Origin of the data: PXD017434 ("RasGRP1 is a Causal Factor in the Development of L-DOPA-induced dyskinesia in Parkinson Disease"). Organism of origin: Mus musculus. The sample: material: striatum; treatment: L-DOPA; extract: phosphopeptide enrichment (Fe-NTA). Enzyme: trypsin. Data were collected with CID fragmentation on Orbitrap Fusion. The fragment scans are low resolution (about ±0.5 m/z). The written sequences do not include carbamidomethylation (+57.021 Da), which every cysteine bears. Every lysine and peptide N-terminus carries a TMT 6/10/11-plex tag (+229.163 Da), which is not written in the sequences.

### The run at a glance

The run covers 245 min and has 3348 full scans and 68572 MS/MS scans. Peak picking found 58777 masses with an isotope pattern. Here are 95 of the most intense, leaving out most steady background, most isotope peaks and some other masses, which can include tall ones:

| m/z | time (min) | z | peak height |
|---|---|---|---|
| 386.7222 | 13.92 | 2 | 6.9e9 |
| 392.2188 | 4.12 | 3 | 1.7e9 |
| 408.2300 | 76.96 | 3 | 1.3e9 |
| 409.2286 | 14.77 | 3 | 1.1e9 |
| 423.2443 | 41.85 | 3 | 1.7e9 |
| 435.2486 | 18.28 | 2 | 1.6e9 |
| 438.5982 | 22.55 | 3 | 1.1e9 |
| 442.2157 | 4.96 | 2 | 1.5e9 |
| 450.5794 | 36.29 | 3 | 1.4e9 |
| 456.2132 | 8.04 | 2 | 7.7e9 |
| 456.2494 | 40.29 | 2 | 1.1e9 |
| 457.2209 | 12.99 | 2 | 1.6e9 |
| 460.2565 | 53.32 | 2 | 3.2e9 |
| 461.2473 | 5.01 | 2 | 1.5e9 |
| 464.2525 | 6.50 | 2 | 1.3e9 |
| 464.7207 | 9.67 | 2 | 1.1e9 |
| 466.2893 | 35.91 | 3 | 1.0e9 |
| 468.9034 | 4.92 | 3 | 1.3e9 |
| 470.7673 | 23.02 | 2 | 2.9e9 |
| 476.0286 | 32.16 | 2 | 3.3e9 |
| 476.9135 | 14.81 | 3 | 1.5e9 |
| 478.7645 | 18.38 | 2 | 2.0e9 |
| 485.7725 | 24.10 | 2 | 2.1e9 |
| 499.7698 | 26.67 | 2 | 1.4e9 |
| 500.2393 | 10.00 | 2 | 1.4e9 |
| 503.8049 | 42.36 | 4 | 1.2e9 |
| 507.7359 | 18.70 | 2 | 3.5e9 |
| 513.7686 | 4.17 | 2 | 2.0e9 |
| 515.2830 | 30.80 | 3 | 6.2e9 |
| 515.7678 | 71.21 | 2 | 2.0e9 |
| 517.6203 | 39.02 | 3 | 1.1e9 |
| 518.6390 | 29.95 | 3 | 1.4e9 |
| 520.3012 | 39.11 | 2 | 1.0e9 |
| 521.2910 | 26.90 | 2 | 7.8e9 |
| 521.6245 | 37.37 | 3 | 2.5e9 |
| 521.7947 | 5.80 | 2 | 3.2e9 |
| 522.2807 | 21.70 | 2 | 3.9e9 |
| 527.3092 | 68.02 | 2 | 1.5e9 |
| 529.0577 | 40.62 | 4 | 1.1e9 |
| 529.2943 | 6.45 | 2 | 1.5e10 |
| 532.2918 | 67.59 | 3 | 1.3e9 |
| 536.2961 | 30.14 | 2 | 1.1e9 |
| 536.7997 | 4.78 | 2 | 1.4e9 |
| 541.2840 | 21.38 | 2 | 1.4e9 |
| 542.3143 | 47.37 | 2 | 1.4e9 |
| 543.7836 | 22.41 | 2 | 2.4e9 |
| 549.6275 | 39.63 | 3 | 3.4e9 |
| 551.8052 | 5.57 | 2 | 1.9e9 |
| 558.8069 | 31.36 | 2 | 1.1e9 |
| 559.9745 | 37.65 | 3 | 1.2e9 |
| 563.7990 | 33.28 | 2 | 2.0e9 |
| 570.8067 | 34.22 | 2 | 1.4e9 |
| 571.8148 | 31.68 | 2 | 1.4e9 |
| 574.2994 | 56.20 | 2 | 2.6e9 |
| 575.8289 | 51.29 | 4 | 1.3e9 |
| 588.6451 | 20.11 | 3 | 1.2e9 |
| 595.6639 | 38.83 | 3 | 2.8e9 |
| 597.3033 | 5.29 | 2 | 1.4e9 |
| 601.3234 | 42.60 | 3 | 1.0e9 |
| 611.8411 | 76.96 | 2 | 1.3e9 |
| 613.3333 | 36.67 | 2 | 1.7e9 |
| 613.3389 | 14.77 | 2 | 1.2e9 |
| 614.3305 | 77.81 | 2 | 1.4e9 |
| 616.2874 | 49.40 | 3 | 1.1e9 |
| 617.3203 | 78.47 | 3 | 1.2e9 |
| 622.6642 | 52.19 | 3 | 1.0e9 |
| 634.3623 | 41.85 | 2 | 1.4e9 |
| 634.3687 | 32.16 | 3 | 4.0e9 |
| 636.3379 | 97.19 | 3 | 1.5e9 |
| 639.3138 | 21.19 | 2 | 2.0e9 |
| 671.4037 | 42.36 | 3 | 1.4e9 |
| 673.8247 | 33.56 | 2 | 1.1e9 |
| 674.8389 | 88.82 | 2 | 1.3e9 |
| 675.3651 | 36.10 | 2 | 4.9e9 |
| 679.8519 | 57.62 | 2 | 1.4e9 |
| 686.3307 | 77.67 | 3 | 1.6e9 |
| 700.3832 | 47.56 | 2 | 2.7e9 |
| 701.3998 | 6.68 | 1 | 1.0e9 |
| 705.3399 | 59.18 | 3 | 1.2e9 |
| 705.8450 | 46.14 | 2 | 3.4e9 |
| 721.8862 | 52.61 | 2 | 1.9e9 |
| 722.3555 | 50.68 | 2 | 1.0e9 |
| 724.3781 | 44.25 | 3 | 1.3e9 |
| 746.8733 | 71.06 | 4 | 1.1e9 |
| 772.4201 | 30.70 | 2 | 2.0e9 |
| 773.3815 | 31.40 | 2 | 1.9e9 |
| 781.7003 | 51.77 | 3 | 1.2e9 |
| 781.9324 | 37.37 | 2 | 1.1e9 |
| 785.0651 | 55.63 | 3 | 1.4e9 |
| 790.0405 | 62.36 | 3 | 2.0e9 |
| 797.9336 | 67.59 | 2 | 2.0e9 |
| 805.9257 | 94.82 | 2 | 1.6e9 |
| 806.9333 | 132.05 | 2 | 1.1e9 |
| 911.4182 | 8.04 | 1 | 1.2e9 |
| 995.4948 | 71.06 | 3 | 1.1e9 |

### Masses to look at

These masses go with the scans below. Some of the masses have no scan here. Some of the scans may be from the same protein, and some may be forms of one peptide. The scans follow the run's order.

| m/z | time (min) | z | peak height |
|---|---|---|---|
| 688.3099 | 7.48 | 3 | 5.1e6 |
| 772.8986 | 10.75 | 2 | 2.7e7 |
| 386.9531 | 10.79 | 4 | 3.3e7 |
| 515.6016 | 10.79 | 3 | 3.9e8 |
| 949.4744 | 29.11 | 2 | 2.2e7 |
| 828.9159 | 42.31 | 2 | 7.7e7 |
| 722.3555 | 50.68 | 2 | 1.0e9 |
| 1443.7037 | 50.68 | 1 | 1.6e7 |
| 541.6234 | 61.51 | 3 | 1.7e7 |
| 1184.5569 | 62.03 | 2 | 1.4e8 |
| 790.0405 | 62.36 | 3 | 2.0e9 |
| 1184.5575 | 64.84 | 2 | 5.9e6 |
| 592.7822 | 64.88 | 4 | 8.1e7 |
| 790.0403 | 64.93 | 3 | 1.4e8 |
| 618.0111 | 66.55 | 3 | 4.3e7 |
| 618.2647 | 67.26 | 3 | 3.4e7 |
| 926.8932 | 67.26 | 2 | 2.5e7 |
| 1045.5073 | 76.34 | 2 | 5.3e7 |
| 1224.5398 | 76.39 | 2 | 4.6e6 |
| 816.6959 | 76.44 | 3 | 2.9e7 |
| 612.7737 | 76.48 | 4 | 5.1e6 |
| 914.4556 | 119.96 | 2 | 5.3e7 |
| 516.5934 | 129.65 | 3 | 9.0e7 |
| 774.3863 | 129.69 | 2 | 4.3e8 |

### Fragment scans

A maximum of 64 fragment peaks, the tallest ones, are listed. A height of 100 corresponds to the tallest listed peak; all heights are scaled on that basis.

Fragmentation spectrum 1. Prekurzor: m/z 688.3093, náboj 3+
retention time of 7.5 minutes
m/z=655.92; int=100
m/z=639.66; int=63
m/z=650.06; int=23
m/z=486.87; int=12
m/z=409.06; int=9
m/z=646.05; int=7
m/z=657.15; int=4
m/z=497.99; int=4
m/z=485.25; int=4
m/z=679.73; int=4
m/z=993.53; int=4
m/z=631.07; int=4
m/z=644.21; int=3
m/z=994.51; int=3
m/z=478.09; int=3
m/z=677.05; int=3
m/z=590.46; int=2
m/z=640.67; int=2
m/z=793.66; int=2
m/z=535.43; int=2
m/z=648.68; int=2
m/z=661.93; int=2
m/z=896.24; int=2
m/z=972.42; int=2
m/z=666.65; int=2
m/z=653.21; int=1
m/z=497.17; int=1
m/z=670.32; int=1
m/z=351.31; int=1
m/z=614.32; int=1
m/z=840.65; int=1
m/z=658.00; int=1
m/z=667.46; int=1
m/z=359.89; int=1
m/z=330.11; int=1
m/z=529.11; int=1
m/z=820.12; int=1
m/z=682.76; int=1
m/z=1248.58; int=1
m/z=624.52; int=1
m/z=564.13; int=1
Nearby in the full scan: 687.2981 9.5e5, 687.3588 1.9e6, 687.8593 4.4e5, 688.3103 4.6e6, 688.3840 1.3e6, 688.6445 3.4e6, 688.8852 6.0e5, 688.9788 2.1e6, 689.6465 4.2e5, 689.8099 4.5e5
Labelled peaks: b5 2+ (409.06), b7-H3PO4 2+ (486.87), prec-H3PO4 3+ (655.92), y9 (993.53), y9 13C (994.51)
Best hit: GREEDSS[Phospho]PGPQSQSHR
Match confidence: favoured, 75%
Close rivals: GREEDS[Phospho]SPGPQSQSHR, outside chance, 10%
Same sequence; the site is what is uncertain.
Protein: U2 small nuclear ribonucleoprotein auxiliary factor 35 kDa subunit-related protein 2-like (Zrsr2-ps1, Q64707)

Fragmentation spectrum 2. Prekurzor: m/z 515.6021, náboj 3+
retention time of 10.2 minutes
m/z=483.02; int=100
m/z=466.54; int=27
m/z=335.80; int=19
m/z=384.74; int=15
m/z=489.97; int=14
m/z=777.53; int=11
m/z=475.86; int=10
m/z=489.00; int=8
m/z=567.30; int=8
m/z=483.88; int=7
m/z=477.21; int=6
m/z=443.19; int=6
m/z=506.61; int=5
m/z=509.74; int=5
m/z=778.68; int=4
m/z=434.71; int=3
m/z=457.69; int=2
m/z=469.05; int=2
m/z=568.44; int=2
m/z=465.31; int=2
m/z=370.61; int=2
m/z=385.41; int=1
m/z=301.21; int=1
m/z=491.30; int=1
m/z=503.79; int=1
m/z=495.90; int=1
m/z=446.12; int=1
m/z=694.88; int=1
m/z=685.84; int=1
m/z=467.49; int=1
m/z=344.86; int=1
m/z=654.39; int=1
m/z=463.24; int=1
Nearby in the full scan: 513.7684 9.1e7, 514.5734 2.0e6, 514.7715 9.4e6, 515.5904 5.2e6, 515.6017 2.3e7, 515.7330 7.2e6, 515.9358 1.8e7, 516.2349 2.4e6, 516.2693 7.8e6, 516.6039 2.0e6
Labelled peaks: b4-H3PO4 2+ (335.80), prec-H3PO4 3+ (483.02), b6 2+ (489.97), prec-H2O 3+ (509.74), y5 (567.30), y5 13C (568.44), y7 (777.53), y7 13C (778.68)
Best hit: QSRS[Phospho]PLPSHAR
Match confidence: favoured, 80%
Protein: Isoform 4 of Myelin basic protein (Mbp, P04370-4), if the peptide is right

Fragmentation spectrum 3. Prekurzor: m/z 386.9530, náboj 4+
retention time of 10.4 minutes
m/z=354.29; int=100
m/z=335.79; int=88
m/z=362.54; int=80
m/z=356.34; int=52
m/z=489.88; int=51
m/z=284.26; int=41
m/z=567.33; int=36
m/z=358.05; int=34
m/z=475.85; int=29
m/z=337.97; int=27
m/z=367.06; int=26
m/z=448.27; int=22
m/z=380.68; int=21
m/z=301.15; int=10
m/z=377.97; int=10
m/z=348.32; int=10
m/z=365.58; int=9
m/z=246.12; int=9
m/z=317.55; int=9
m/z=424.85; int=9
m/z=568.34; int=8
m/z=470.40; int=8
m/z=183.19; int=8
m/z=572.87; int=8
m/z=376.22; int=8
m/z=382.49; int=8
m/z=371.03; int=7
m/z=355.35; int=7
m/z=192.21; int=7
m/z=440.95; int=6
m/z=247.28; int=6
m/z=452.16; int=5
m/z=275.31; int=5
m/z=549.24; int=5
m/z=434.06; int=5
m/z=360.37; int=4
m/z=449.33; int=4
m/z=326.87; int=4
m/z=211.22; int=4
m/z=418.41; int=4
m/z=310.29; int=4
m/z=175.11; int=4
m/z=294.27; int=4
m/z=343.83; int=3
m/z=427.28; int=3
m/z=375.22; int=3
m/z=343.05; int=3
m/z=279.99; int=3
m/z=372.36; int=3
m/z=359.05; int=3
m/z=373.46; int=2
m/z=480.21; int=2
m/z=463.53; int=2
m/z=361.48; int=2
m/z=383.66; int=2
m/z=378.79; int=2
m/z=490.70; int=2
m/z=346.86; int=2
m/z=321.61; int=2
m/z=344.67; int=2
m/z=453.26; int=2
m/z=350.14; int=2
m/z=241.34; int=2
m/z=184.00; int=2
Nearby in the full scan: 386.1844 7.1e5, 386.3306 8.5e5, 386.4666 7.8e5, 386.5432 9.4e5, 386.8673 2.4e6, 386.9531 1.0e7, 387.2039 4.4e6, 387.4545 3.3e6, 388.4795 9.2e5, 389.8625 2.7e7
Labelled peaks: y1 (175.11), y2 (246.12), y5 2+ (284.26), b3 2+ (301.15), b4-H3PO4 2+ (335.79), b1 (358.05), b1 13C (359.05), prec-H3PO4 4+ (362.54), b6-H3PO4 2+ (440.95), b6 2+ (489.88), y5 (567.33), y5 13C (568.34)
Best hit: QSRS[Phospho]PLPSHAR
Match confidence: probable, 90%
Close rivals: QS[Phospho]RSPLPSHAR, outside chance, 5%
Same sequence; the site is what is uncertain.
Protein: Isoform 4 of Myelin basic protein (Mbp, P04370-4)

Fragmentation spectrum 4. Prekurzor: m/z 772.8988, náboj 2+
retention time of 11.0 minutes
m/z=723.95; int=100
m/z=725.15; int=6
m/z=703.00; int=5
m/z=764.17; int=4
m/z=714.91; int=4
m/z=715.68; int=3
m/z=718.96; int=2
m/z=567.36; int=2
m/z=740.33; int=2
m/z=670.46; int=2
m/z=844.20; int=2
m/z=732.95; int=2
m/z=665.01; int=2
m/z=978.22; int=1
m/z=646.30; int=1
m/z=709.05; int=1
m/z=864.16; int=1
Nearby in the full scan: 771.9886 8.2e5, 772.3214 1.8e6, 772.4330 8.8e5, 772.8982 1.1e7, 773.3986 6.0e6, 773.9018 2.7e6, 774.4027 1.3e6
Labelled peaks: y5 (567.36), b4-H3PO4 (670.46), prec-H3PO4 2+ (723.95), a4 (740.33)
Best hit: QSRS[Phospho]PLPSHAR
Match confidence: outside chance, 35%
Close rivals: QS[Phospho]RSPLPSHAR, outside chance, 25%
Same sequence; the site is what is uncertain.
Protein: Isoform 4 of Myelin basic protein (Mbp, P04370-4), if the peptide is right

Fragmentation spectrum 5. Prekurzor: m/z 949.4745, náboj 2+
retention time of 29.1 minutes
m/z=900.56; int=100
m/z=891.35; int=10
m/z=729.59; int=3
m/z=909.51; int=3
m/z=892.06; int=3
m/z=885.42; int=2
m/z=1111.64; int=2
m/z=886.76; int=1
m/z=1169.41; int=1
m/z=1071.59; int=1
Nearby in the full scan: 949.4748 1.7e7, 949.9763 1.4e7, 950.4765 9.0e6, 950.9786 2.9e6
Labelled peaks: y4 (729.59), prec-H3PO4 2+ (900.56), b8-H3PO4 (1071.59), b8 (1169.41)
Best hit: SS[Phospho]SSERPEPQQK
Match confidence: outside chance, 15%
Close rivals: S[Phospho]SSSERPEPQQK, outside chance, 15%; SSS[Phospho]SERPEPQQK, outside chance, 15%; SSSS[Phospho]ERPEPQQK, outside chance, 10%
Same sequence; the site is what is uncertain.
Protein: SRSF protein kinase 2 (Srpk2, O54781), if the peptide is right

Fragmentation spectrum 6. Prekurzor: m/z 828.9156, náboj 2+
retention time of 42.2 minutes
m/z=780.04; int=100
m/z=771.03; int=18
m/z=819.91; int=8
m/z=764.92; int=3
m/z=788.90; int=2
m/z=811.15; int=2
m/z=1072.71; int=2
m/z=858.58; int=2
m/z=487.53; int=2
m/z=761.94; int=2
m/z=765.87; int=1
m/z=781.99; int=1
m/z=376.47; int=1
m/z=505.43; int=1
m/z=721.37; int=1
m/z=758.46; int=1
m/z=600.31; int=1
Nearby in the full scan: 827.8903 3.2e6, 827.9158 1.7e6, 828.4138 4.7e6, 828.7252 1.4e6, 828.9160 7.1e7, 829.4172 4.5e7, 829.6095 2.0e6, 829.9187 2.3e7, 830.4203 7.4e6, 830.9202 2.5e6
Labelled peaks: y2 (505.43), prec-H3PO4 2+ (780.04), prec-H2O 2+ (819.91)
Best hit: TSS[Phospho]LTHSEEK
Match confidence: uncertain, 40%
Close rivals: TS[Phospho]SLTHSEEK, outside chance, 30%; T[Phospho]SSLTHSEEK, outside chance, 25%
Same sequence; the site is what is uncertain.
Protein: Ran-binding protein 3 (Ranbp3, Q9CT10)

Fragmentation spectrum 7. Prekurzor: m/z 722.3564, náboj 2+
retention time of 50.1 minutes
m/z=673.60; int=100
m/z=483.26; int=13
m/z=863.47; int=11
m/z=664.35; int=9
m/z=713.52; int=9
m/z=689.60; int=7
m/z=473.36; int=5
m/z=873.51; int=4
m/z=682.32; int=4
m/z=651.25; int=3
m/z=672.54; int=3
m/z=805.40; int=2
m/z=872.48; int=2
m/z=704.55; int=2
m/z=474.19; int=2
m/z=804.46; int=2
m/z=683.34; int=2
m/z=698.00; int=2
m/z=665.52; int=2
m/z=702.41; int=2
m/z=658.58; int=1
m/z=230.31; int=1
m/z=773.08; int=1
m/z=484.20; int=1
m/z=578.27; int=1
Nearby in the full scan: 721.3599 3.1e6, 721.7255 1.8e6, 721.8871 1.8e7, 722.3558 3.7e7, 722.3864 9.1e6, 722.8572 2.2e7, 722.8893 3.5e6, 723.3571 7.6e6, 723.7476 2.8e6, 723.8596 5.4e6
Labelled peaks: b3-H3PO4 (483.26), b3-H3PO4 13C (484.20), prec-H3PO4 2+ (673.60), prec-H2O 2+ (713.52), y9 (863.47)
Best hit: AIS[Phospho]PTSATSSGR
Match confidence: probable, 90%
Protein: Unconventional myosin-Va (Myo5a, Q99104)

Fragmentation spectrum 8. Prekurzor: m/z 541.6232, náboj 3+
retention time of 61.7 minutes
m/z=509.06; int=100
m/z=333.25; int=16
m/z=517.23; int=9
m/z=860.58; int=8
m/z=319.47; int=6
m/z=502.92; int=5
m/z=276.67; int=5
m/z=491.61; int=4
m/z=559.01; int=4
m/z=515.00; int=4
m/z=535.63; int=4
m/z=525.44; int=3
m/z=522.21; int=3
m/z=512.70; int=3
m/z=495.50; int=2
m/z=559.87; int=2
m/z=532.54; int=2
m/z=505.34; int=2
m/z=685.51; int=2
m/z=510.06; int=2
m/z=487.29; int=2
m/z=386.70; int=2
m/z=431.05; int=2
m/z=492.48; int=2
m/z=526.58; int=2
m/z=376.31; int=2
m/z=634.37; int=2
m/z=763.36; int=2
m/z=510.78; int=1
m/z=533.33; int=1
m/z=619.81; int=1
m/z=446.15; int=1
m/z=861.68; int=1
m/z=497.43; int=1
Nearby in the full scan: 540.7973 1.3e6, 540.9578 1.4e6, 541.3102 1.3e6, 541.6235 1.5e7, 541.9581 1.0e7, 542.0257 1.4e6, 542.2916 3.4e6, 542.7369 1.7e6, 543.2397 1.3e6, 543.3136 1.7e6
Labelled peaks: b3-H3PO4 2+ (276.67), b4-H3PO4 2+ (333.25), b6 2+ (495.50), y2 (505.34), prec-H3PO4 3+ (509.06), y7-H3PO4 2+ (522.21)
Best hit: RPS[Phospho]LPEEEK
Match confidence: secure, 99%
Protein: Adhesion G protein-coupled receptor B1 (Adgrb1, Q3UHD1)

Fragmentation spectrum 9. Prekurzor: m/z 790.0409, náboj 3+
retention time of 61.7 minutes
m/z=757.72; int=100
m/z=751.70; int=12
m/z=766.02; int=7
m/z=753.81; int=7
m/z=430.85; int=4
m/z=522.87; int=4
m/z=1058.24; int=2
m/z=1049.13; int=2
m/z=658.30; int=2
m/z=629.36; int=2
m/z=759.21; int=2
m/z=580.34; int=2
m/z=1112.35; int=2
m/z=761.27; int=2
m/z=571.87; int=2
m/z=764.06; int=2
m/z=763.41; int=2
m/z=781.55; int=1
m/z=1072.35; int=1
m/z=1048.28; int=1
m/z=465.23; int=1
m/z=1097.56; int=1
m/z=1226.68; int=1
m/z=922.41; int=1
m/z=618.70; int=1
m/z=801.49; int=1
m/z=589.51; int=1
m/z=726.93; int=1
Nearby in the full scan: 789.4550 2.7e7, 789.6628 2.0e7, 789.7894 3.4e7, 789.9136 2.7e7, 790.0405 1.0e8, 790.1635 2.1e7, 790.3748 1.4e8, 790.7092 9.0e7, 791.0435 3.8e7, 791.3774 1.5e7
Labelled peaks: b4 2+ (430.85), b6-H3PO4 2+ (522.87), b7 2+ (629.36), prec-H3PO4 3+ (757.72)
Best hit: SAKDS[Phospho]DDEEEVVHVDR
Match confidence: favoured, 80%
Close rivals: S[Phospho]AKDSDDEEEVVHVDR, outside chance, 10%
Same sequence; the site is what is uncertain.
Protein: Syntaxin-1B (Stx1b, P61264)

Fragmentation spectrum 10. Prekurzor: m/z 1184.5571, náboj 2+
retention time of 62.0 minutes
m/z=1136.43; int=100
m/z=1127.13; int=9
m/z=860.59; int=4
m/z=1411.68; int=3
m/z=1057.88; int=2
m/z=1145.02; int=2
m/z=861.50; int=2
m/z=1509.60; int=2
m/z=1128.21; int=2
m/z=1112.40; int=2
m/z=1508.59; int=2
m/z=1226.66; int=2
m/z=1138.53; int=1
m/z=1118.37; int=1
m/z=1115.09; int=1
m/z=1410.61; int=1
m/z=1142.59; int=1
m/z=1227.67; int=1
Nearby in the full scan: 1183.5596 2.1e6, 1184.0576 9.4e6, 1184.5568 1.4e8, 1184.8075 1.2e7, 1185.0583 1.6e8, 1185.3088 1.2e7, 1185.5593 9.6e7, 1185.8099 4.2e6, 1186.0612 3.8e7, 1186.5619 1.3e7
Labelled peaks: b4 (860.59), b4 13C (861.50), y12-H3PO4 (1410.61)
Best hit: SAKDS[Phospho]DDEEEVVHVDR
Match confidence: uncertain, 60%
Protein: Syntaxin-1B (Stx1b, P61264), if the peptide is right

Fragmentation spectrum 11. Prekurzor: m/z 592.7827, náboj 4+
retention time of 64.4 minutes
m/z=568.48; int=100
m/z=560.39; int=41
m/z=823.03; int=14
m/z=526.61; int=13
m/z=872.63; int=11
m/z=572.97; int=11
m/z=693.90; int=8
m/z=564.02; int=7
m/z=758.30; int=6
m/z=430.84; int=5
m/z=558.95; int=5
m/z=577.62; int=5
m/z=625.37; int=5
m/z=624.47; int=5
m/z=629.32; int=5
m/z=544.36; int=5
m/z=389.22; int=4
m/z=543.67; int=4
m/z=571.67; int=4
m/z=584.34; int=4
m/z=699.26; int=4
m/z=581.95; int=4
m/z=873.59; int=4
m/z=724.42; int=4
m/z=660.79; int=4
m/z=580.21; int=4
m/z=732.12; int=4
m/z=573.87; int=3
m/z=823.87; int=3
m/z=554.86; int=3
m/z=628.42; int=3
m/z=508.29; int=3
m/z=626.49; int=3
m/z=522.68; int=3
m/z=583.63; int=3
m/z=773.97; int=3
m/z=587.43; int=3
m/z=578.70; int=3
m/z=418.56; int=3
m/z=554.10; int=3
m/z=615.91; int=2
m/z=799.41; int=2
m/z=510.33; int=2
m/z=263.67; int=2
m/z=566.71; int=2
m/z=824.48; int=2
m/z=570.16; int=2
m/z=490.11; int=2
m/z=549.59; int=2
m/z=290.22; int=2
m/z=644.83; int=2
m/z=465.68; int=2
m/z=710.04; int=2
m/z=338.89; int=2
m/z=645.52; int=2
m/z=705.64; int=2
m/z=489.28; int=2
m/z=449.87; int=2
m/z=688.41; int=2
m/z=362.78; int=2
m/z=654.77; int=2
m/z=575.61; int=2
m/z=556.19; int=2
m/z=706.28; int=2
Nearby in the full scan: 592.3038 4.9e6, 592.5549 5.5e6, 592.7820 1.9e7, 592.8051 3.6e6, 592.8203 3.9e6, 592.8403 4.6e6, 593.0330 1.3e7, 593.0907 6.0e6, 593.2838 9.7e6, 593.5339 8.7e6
Labelled peaks: y3 (389.22), y4-H2O (508.29), y4 (526.61), prec-H3PO4 4+ (568.48), y5 (625.37), y6 (724.42), b10-H3PO4 2+ (773.97), b10 2+ (823.03), b11 2+ (872.63)
Best hit: SAKDS[Phospho]DDEEEVVHVDR
Match confidence: probable, 95%
Protein: Syntaxin-1B (Stx1b, P61264)

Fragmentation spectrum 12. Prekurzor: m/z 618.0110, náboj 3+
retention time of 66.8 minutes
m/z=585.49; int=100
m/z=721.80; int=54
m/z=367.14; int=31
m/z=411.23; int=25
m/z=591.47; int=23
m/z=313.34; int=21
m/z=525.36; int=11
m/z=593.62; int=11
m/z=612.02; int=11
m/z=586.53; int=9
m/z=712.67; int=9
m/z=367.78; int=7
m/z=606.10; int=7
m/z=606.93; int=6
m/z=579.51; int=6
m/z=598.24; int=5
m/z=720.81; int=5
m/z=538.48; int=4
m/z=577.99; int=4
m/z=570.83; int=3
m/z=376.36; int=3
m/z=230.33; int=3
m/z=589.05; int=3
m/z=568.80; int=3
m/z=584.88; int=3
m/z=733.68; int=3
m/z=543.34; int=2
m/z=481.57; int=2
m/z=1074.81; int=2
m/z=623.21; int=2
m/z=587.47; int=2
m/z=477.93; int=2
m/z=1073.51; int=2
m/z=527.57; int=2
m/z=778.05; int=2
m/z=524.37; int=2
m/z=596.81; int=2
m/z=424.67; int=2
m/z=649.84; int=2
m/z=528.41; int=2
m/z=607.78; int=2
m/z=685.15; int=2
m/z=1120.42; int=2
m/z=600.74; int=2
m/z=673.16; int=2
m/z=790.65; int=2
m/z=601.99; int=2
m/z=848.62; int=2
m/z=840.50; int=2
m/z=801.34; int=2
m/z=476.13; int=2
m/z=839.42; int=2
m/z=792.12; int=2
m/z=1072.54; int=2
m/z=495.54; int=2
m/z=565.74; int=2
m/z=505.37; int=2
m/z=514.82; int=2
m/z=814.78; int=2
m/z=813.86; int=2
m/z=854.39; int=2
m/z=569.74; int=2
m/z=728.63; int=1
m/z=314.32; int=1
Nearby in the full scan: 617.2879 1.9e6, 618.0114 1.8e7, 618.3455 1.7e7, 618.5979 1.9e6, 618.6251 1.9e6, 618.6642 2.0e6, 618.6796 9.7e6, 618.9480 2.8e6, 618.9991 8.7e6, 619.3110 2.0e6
Labelled peaks: nothing assigned
Best hit: none found

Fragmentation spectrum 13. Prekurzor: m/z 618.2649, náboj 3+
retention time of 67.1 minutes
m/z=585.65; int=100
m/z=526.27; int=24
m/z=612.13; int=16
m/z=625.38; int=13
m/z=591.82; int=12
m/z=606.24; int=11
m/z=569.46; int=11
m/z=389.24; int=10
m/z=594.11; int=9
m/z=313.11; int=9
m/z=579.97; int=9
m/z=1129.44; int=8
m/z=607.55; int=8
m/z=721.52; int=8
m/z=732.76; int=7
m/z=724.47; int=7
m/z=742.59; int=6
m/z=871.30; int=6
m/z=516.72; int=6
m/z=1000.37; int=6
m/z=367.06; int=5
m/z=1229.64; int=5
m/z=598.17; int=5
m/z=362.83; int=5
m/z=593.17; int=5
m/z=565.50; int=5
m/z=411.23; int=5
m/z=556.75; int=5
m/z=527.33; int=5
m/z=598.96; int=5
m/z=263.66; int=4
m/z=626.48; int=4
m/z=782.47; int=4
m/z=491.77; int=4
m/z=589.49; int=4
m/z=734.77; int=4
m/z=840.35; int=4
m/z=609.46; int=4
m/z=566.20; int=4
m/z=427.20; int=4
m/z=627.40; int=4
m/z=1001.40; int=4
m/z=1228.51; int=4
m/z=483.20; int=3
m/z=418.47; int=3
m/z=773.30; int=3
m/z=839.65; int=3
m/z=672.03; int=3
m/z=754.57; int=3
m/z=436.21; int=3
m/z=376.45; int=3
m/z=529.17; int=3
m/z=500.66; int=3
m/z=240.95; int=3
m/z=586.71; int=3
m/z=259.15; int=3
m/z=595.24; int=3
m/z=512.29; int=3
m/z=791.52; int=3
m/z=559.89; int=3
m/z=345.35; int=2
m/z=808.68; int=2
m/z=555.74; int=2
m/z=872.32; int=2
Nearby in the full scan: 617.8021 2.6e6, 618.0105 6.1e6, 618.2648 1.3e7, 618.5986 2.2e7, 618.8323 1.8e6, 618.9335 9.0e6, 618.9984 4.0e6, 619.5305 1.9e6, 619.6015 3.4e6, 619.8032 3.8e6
Relative to scan 11, the neutral mass is about 515.33 Da lighter. Recurring here: that scan's y3, y4, y5 and y6.
Labelled peaks: y4 2+ (263.66), y5 2+ (313.11), b1 (345.35), y6 2+ (362.83), y3 (389.24), b6 2+ (500.66), b2 (512.29), y4 (526.27), y4 13C (527.33), prec-H3PO4 3+ (585.65), y5 (625.38), y5 13C (626.48), y6 (724.47), b11 2+ (782.47), b5 (871.30), b5 13C (872.32), b6 (1000.37), b6 13C (1001.40), b7 (1129.44), b8 (1228.51), b9-H3PO4 (1229.64)
Best hit: DS[Phospho]DDEEEVVHVDR
Match confidence: secure, 99%
Protein: Syntaxin-1B (Stx1b, P61264)

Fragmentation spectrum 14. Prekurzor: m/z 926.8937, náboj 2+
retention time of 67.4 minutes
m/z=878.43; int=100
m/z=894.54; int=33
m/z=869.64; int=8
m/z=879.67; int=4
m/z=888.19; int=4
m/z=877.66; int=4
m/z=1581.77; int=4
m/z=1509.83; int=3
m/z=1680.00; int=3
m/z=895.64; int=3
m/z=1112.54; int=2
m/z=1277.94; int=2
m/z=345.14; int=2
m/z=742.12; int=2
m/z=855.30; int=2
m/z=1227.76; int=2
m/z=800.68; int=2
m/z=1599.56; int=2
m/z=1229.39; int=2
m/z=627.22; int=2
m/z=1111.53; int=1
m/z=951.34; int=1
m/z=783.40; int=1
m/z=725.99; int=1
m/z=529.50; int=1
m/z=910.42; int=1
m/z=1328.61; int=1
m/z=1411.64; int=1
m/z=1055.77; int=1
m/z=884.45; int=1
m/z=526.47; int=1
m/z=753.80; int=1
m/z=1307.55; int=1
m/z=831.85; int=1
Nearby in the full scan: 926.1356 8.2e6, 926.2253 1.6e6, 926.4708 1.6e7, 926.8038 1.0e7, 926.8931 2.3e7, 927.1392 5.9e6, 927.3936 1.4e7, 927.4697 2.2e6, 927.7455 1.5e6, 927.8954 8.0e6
Labelled peaks: b1 (345.14), b3 (627.22), b4 (742.12), b9-H3PO4 (1229.39)
Best hit: DS[Phospho]DDEEEVVHVDR
Match confidence: probable, 90%
Protein: Syntaxin-1B (Stx1b, P61264)

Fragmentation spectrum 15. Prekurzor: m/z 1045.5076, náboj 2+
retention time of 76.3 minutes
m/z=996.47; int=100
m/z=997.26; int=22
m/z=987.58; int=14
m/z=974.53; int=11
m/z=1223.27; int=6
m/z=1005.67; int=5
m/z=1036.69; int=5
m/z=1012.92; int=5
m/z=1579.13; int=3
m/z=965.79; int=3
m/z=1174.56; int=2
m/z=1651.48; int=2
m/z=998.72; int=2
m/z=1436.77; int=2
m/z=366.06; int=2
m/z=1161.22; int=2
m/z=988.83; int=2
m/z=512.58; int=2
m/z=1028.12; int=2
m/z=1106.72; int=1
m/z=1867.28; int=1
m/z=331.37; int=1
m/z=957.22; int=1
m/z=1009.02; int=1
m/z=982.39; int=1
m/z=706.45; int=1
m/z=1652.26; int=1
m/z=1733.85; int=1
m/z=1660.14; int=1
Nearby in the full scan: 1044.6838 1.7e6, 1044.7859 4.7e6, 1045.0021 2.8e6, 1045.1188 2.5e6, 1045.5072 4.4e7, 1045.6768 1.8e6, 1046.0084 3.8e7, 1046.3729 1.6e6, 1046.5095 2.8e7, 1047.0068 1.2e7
Labelled peaks: y6 (706.45), b7-H2O (982.39), prec-H3PO4 2+ (996.47), prec-H2O 2+ (1036.69), y10-NH3 (1174.56)
Best hit: RTS[Phospho]MGGTQQQFVEGVR
Match confidence: uncertain, 40%
Close rivals: RT[Phospho]SMGGTQQQFVEGVR, outside chance, 20%
Same sequence; the site is what is uncertain.
Protein: Catenin beta-1 (Ctnnb1, Q02248), if the peptide is right

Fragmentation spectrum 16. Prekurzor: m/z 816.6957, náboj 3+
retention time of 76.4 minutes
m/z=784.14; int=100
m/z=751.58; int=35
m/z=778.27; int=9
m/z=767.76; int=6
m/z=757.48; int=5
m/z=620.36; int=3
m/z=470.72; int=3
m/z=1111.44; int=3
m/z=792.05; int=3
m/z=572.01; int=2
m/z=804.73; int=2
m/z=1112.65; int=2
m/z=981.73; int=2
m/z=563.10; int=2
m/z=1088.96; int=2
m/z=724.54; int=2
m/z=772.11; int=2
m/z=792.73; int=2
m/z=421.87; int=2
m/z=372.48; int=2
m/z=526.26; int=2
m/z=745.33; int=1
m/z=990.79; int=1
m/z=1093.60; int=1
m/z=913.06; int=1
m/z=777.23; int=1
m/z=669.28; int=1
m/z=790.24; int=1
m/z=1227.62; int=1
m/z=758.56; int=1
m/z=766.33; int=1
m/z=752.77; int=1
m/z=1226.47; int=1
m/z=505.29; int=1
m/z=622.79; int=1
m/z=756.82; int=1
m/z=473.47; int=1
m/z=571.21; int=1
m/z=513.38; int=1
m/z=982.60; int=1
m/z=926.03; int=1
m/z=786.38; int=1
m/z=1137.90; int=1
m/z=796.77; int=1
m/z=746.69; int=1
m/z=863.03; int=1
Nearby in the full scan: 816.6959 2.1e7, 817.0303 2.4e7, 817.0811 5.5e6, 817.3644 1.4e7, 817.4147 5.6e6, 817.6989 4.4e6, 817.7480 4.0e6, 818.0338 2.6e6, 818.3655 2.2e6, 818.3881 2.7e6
Labelled peaks: b4 2+ (470.72), b6-H3PO4 2+ (563.10), b7-H3PO4 2+ (620.36), prec-H3PO4 3+ (784.14), b13-H3PO4 2+ (981.73), b15-H3PO4 2+ (1088.96), y9 (1111.44)
Best hit: S[Phospho]AKDS[Phospho]DDEEEVVHVDR
Match confidence: secure, 99%
Protein: Syntaxin-1B (Stx1b, P61264)

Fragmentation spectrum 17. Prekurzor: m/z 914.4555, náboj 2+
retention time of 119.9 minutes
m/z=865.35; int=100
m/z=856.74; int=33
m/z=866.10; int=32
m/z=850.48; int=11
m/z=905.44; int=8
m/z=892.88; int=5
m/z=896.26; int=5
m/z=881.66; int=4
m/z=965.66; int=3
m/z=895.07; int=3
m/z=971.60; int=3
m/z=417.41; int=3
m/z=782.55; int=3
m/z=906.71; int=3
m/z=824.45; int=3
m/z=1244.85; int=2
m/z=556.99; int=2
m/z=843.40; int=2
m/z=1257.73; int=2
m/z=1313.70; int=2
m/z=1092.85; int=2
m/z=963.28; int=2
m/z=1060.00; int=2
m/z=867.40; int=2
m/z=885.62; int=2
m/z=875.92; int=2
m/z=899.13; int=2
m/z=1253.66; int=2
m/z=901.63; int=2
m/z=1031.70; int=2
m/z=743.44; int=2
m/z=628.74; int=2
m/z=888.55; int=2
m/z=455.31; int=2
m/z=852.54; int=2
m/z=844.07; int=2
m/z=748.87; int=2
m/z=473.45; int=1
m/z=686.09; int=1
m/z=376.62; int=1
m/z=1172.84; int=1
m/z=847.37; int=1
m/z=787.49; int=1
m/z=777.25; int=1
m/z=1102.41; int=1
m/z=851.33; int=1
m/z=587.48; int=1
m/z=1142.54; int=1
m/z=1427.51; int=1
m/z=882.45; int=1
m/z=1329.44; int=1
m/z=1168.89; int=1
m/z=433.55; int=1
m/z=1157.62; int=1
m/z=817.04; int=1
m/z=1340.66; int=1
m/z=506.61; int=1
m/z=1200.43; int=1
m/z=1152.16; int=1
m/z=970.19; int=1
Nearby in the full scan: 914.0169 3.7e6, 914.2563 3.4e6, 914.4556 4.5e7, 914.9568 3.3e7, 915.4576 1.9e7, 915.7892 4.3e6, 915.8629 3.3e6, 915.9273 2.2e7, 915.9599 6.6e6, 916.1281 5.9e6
Labelled peaks: y3 (417.41), prec-H3PO4 2+ (865.35), prec-H2O 2+ (905.44), b7 (971.60), b10 (1244.85), y12-H3PO4 (1257.73), b11-H3PO4 (1313.70)
Best hit: NENVATLSVSS[Phospho]LER
Match confidence: favoured, 80%
Close rivals: NENVATLSVS[Phospho]SLER, outside chance, 15%
Same sequence; the site is what is uncertain.
Protein: Adhesion G protein-coupled receptor B1 (Adgrb1, Q3UHD1)

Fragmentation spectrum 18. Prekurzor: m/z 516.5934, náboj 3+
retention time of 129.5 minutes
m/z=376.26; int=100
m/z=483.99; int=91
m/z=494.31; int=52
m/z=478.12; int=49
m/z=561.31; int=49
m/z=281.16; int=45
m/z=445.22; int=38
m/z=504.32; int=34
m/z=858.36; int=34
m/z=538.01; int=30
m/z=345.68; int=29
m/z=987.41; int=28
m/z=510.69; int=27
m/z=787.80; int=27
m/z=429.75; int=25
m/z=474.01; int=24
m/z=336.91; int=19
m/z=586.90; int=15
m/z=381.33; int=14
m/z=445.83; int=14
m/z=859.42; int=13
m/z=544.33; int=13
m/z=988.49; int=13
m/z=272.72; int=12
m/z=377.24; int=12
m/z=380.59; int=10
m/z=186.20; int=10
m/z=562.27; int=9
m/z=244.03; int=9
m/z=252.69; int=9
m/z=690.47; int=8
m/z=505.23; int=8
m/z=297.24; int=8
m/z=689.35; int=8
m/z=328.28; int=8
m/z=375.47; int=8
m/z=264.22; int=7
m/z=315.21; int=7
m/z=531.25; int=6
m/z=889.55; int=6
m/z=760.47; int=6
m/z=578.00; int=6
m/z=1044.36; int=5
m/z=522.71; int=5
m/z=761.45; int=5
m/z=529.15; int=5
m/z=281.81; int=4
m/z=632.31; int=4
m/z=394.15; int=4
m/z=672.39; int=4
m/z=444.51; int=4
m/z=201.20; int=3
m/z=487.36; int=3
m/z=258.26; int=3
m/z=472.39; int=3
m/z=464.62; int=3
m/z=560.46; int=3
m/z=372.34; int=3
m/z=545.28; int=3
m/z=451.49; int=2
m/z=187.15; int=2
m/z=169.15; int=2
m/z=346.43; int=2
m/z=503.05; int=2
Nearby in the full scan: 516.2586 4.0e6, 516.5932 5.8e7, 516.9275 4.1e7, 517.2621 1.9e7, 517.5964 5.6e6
Labelled peaks: y2 2+ (252.69), y3 2+ (281.16), y4-H2O 2+ (336.91), y4 2+ or b4-H3PO4 2+ (345.68), y5-H2O 2+ (372.34), y1 (376.26), y5 2+ (381.33), b4 2+ (394.15), b5 2+ (429.75), b6-H3PO4 2+ (445.22), b7-H3PO4 2+ (474.01), prec-H3PO4 3+ (483.99), y2-NH3 (487.36), b6 2+ (494.31), y7 2+ (503.05), y2 (504.32), y2 13C (505.23), prec-H2O 3+ (510.69), b7 2+ (522.71), b8-H3PO4 2+ (538.01), b2 or y3-NH3 (544.33), y3 (561.31), y3 13C (562.27), b8 2+ (586.90), b3-H3PO4 (632.31), y4-H2O (672.39), b4-H3PO4 (689.35), y4 (690.47), b5-H3PO4 (760.47), b5 (858.36), b5 13C (859.42), b6-H3PO4 (889.55), b6 (987.41), b6 13C (988.49), b7 (1044.36)
Best hit: FS[Phospho]WGAEGQK
Match confidence: secure, 99%
Protein: Isoform 4 of Myelin basic protein (Mbp, P04370-4) (or a close relative)

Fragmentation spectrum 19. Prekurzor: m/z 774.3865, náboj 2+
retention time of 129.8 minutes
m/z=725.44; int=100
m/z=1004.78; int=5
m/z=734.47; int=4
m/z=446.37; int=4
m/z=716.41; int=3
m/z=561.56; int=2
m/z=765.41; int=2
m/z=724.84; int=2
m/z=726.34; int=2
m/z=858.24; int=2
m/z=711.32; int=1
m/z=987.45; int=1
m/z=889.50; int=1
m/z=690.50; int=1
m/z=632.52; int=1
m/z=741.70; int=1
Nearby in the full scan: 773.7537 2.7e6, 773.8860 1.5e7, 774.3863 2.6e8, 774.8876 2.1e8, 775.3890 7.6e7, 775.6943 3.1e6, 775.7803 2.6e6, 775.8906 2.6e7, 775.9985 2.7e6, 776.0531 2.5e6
Labelled peaks: b2-H3PO4 (446.37), y3 (561.56), b3-H3PO4 (632.52), prec-H3PO4 2+ (725.44), prec-H2O 2+ (765.41), b6-H3PO4 (889.50), y7 (1004.78)
Best hit: FS[Phospho]WGAEGQK
Match confidence: secure, 99%
Protein: Isoform 4 of Myelin basic protein (Mbp, P04370-4) (or a close relative)

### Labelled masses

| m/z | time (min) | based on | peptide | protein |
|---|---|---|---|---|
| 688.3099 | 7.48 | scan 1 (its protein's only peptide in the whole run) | GREEDSS[Phospho]PGPQSQSHR (site uncertain) | Zrsr2-ps1 (rests on one peptide) |
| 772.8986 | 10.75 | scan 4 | QSRS[Phospho]PLPSHAR (only a guess) | Mbp, if the peptide is right |
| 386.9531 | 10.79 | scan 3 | QSRS[Phospho]PLPSHAR (site uncertain) | Mbp |
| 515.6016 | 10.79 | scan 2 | QSRS[Phospho]PLPSHAR (uncertain) | Mbp, if the peptide is right |
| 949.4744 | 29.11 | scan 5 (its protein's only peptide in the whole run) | SS[Phospho]SSERPEPQQK (only a guess) | Srpk2, if the peptide is right (rests on one peptide) |
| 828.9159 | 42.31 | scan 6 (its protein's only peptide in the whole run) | TSS[Phospho]LTHSEEK (site uncertain) | Ranbp3 (rests on one peptide) |
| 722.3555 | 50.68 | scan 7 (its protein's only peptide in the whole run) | AIS[Phospho]PTSATSSGR | Myo5a (rests on one peptide) |
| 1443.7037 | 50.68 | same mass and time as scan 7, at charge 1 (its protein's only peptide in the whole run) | AIS[Phospho]PTSATSSGR | Myo5a (rests on one peptide) |
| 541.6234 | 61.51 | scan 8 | RPS[Phospho]LPEEEK | Adgrb1 |
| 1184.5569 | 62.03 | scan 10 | SAKDS[Phospho]DDEEEVVHVDR (uncertain) | Stx1b, if the peptide is right |
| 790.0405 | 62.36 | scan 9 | SAKDS[Phospho]DDEEEVVHVDR (site uncertain) | Stx1b |
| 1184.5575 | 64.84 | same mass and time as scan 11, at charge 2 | SAKDS[Phospho]DDEEEVVHVDR | Stx1b |
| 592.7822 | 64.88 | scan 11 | SAKDS[Phospho]DDEEEVVHVDR | Stx1b |
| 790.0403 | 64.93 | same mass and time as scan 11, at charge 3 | SAKDS[Phospho]DDEEEVVHVDR | Stx1b |
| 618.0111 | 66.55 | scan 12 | no label | - |
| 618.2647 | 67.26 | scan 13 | DS[Phospho]DDEEEVVHVDR | Stx1b |
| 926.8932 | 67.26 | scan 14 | DS[Phospho]DDEEEVVHVDR | Stx1b |
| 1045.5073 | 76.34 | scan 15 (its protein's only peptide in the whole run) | RTS[Phospho]MGGTQQQFVEGVR (only a guess) | Ctnnb1, if the peptide is right (rests on one peptide) |
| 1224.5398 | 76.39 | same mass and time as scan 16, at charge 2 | S[Phospho]AKDS[Phospho]DDEEEVVHVDR | Stx1b |
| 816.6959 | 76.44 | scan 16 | S[Phospho]AKDS[Phospho]DDEEEVVHVDR | Stx1b |
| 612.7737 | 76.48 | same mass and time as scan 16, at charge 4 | S[Phospho]AKDS[Phospho]DDEEEVVHVDR | Stx1b |
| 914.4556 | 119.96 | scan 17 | NENVATLSVSS[Phospho]LER (site uncertain) | Adgrb1 |
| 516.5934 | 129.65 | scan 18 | FS[Phospho]WGAEGQK | Mbp (or a close relative) |
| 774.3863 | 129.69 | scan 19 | FS[Phospho]WGAEGQK | Mbp (or a close relative) |

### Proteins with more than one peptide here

- Scans 3, 18 and 19: 2 peptides of Isoform 4 of Myelin basic protein (Mbp, P04370-4). These scans cover residues 63-73 and 138-146 of its 195 residues. 1 of the peptides could also come from a close relative. Scans 2 and 4 may belong here too.
- Scans 8 and 17: 2 peptides of Adhesion G protein-coupled receptor B1 (Adgrb1, Q3UHD1). These scans cover residues 1255-1263 and 1457-1470 of its 1582 residues.
- Scans 9, 11, 13, 14 and 16: 2 peptides of Syntaxin-1B (Stx1b, P61264). These scans cover residues 10-25 of its 288 residues. Scan 10 may belong here too.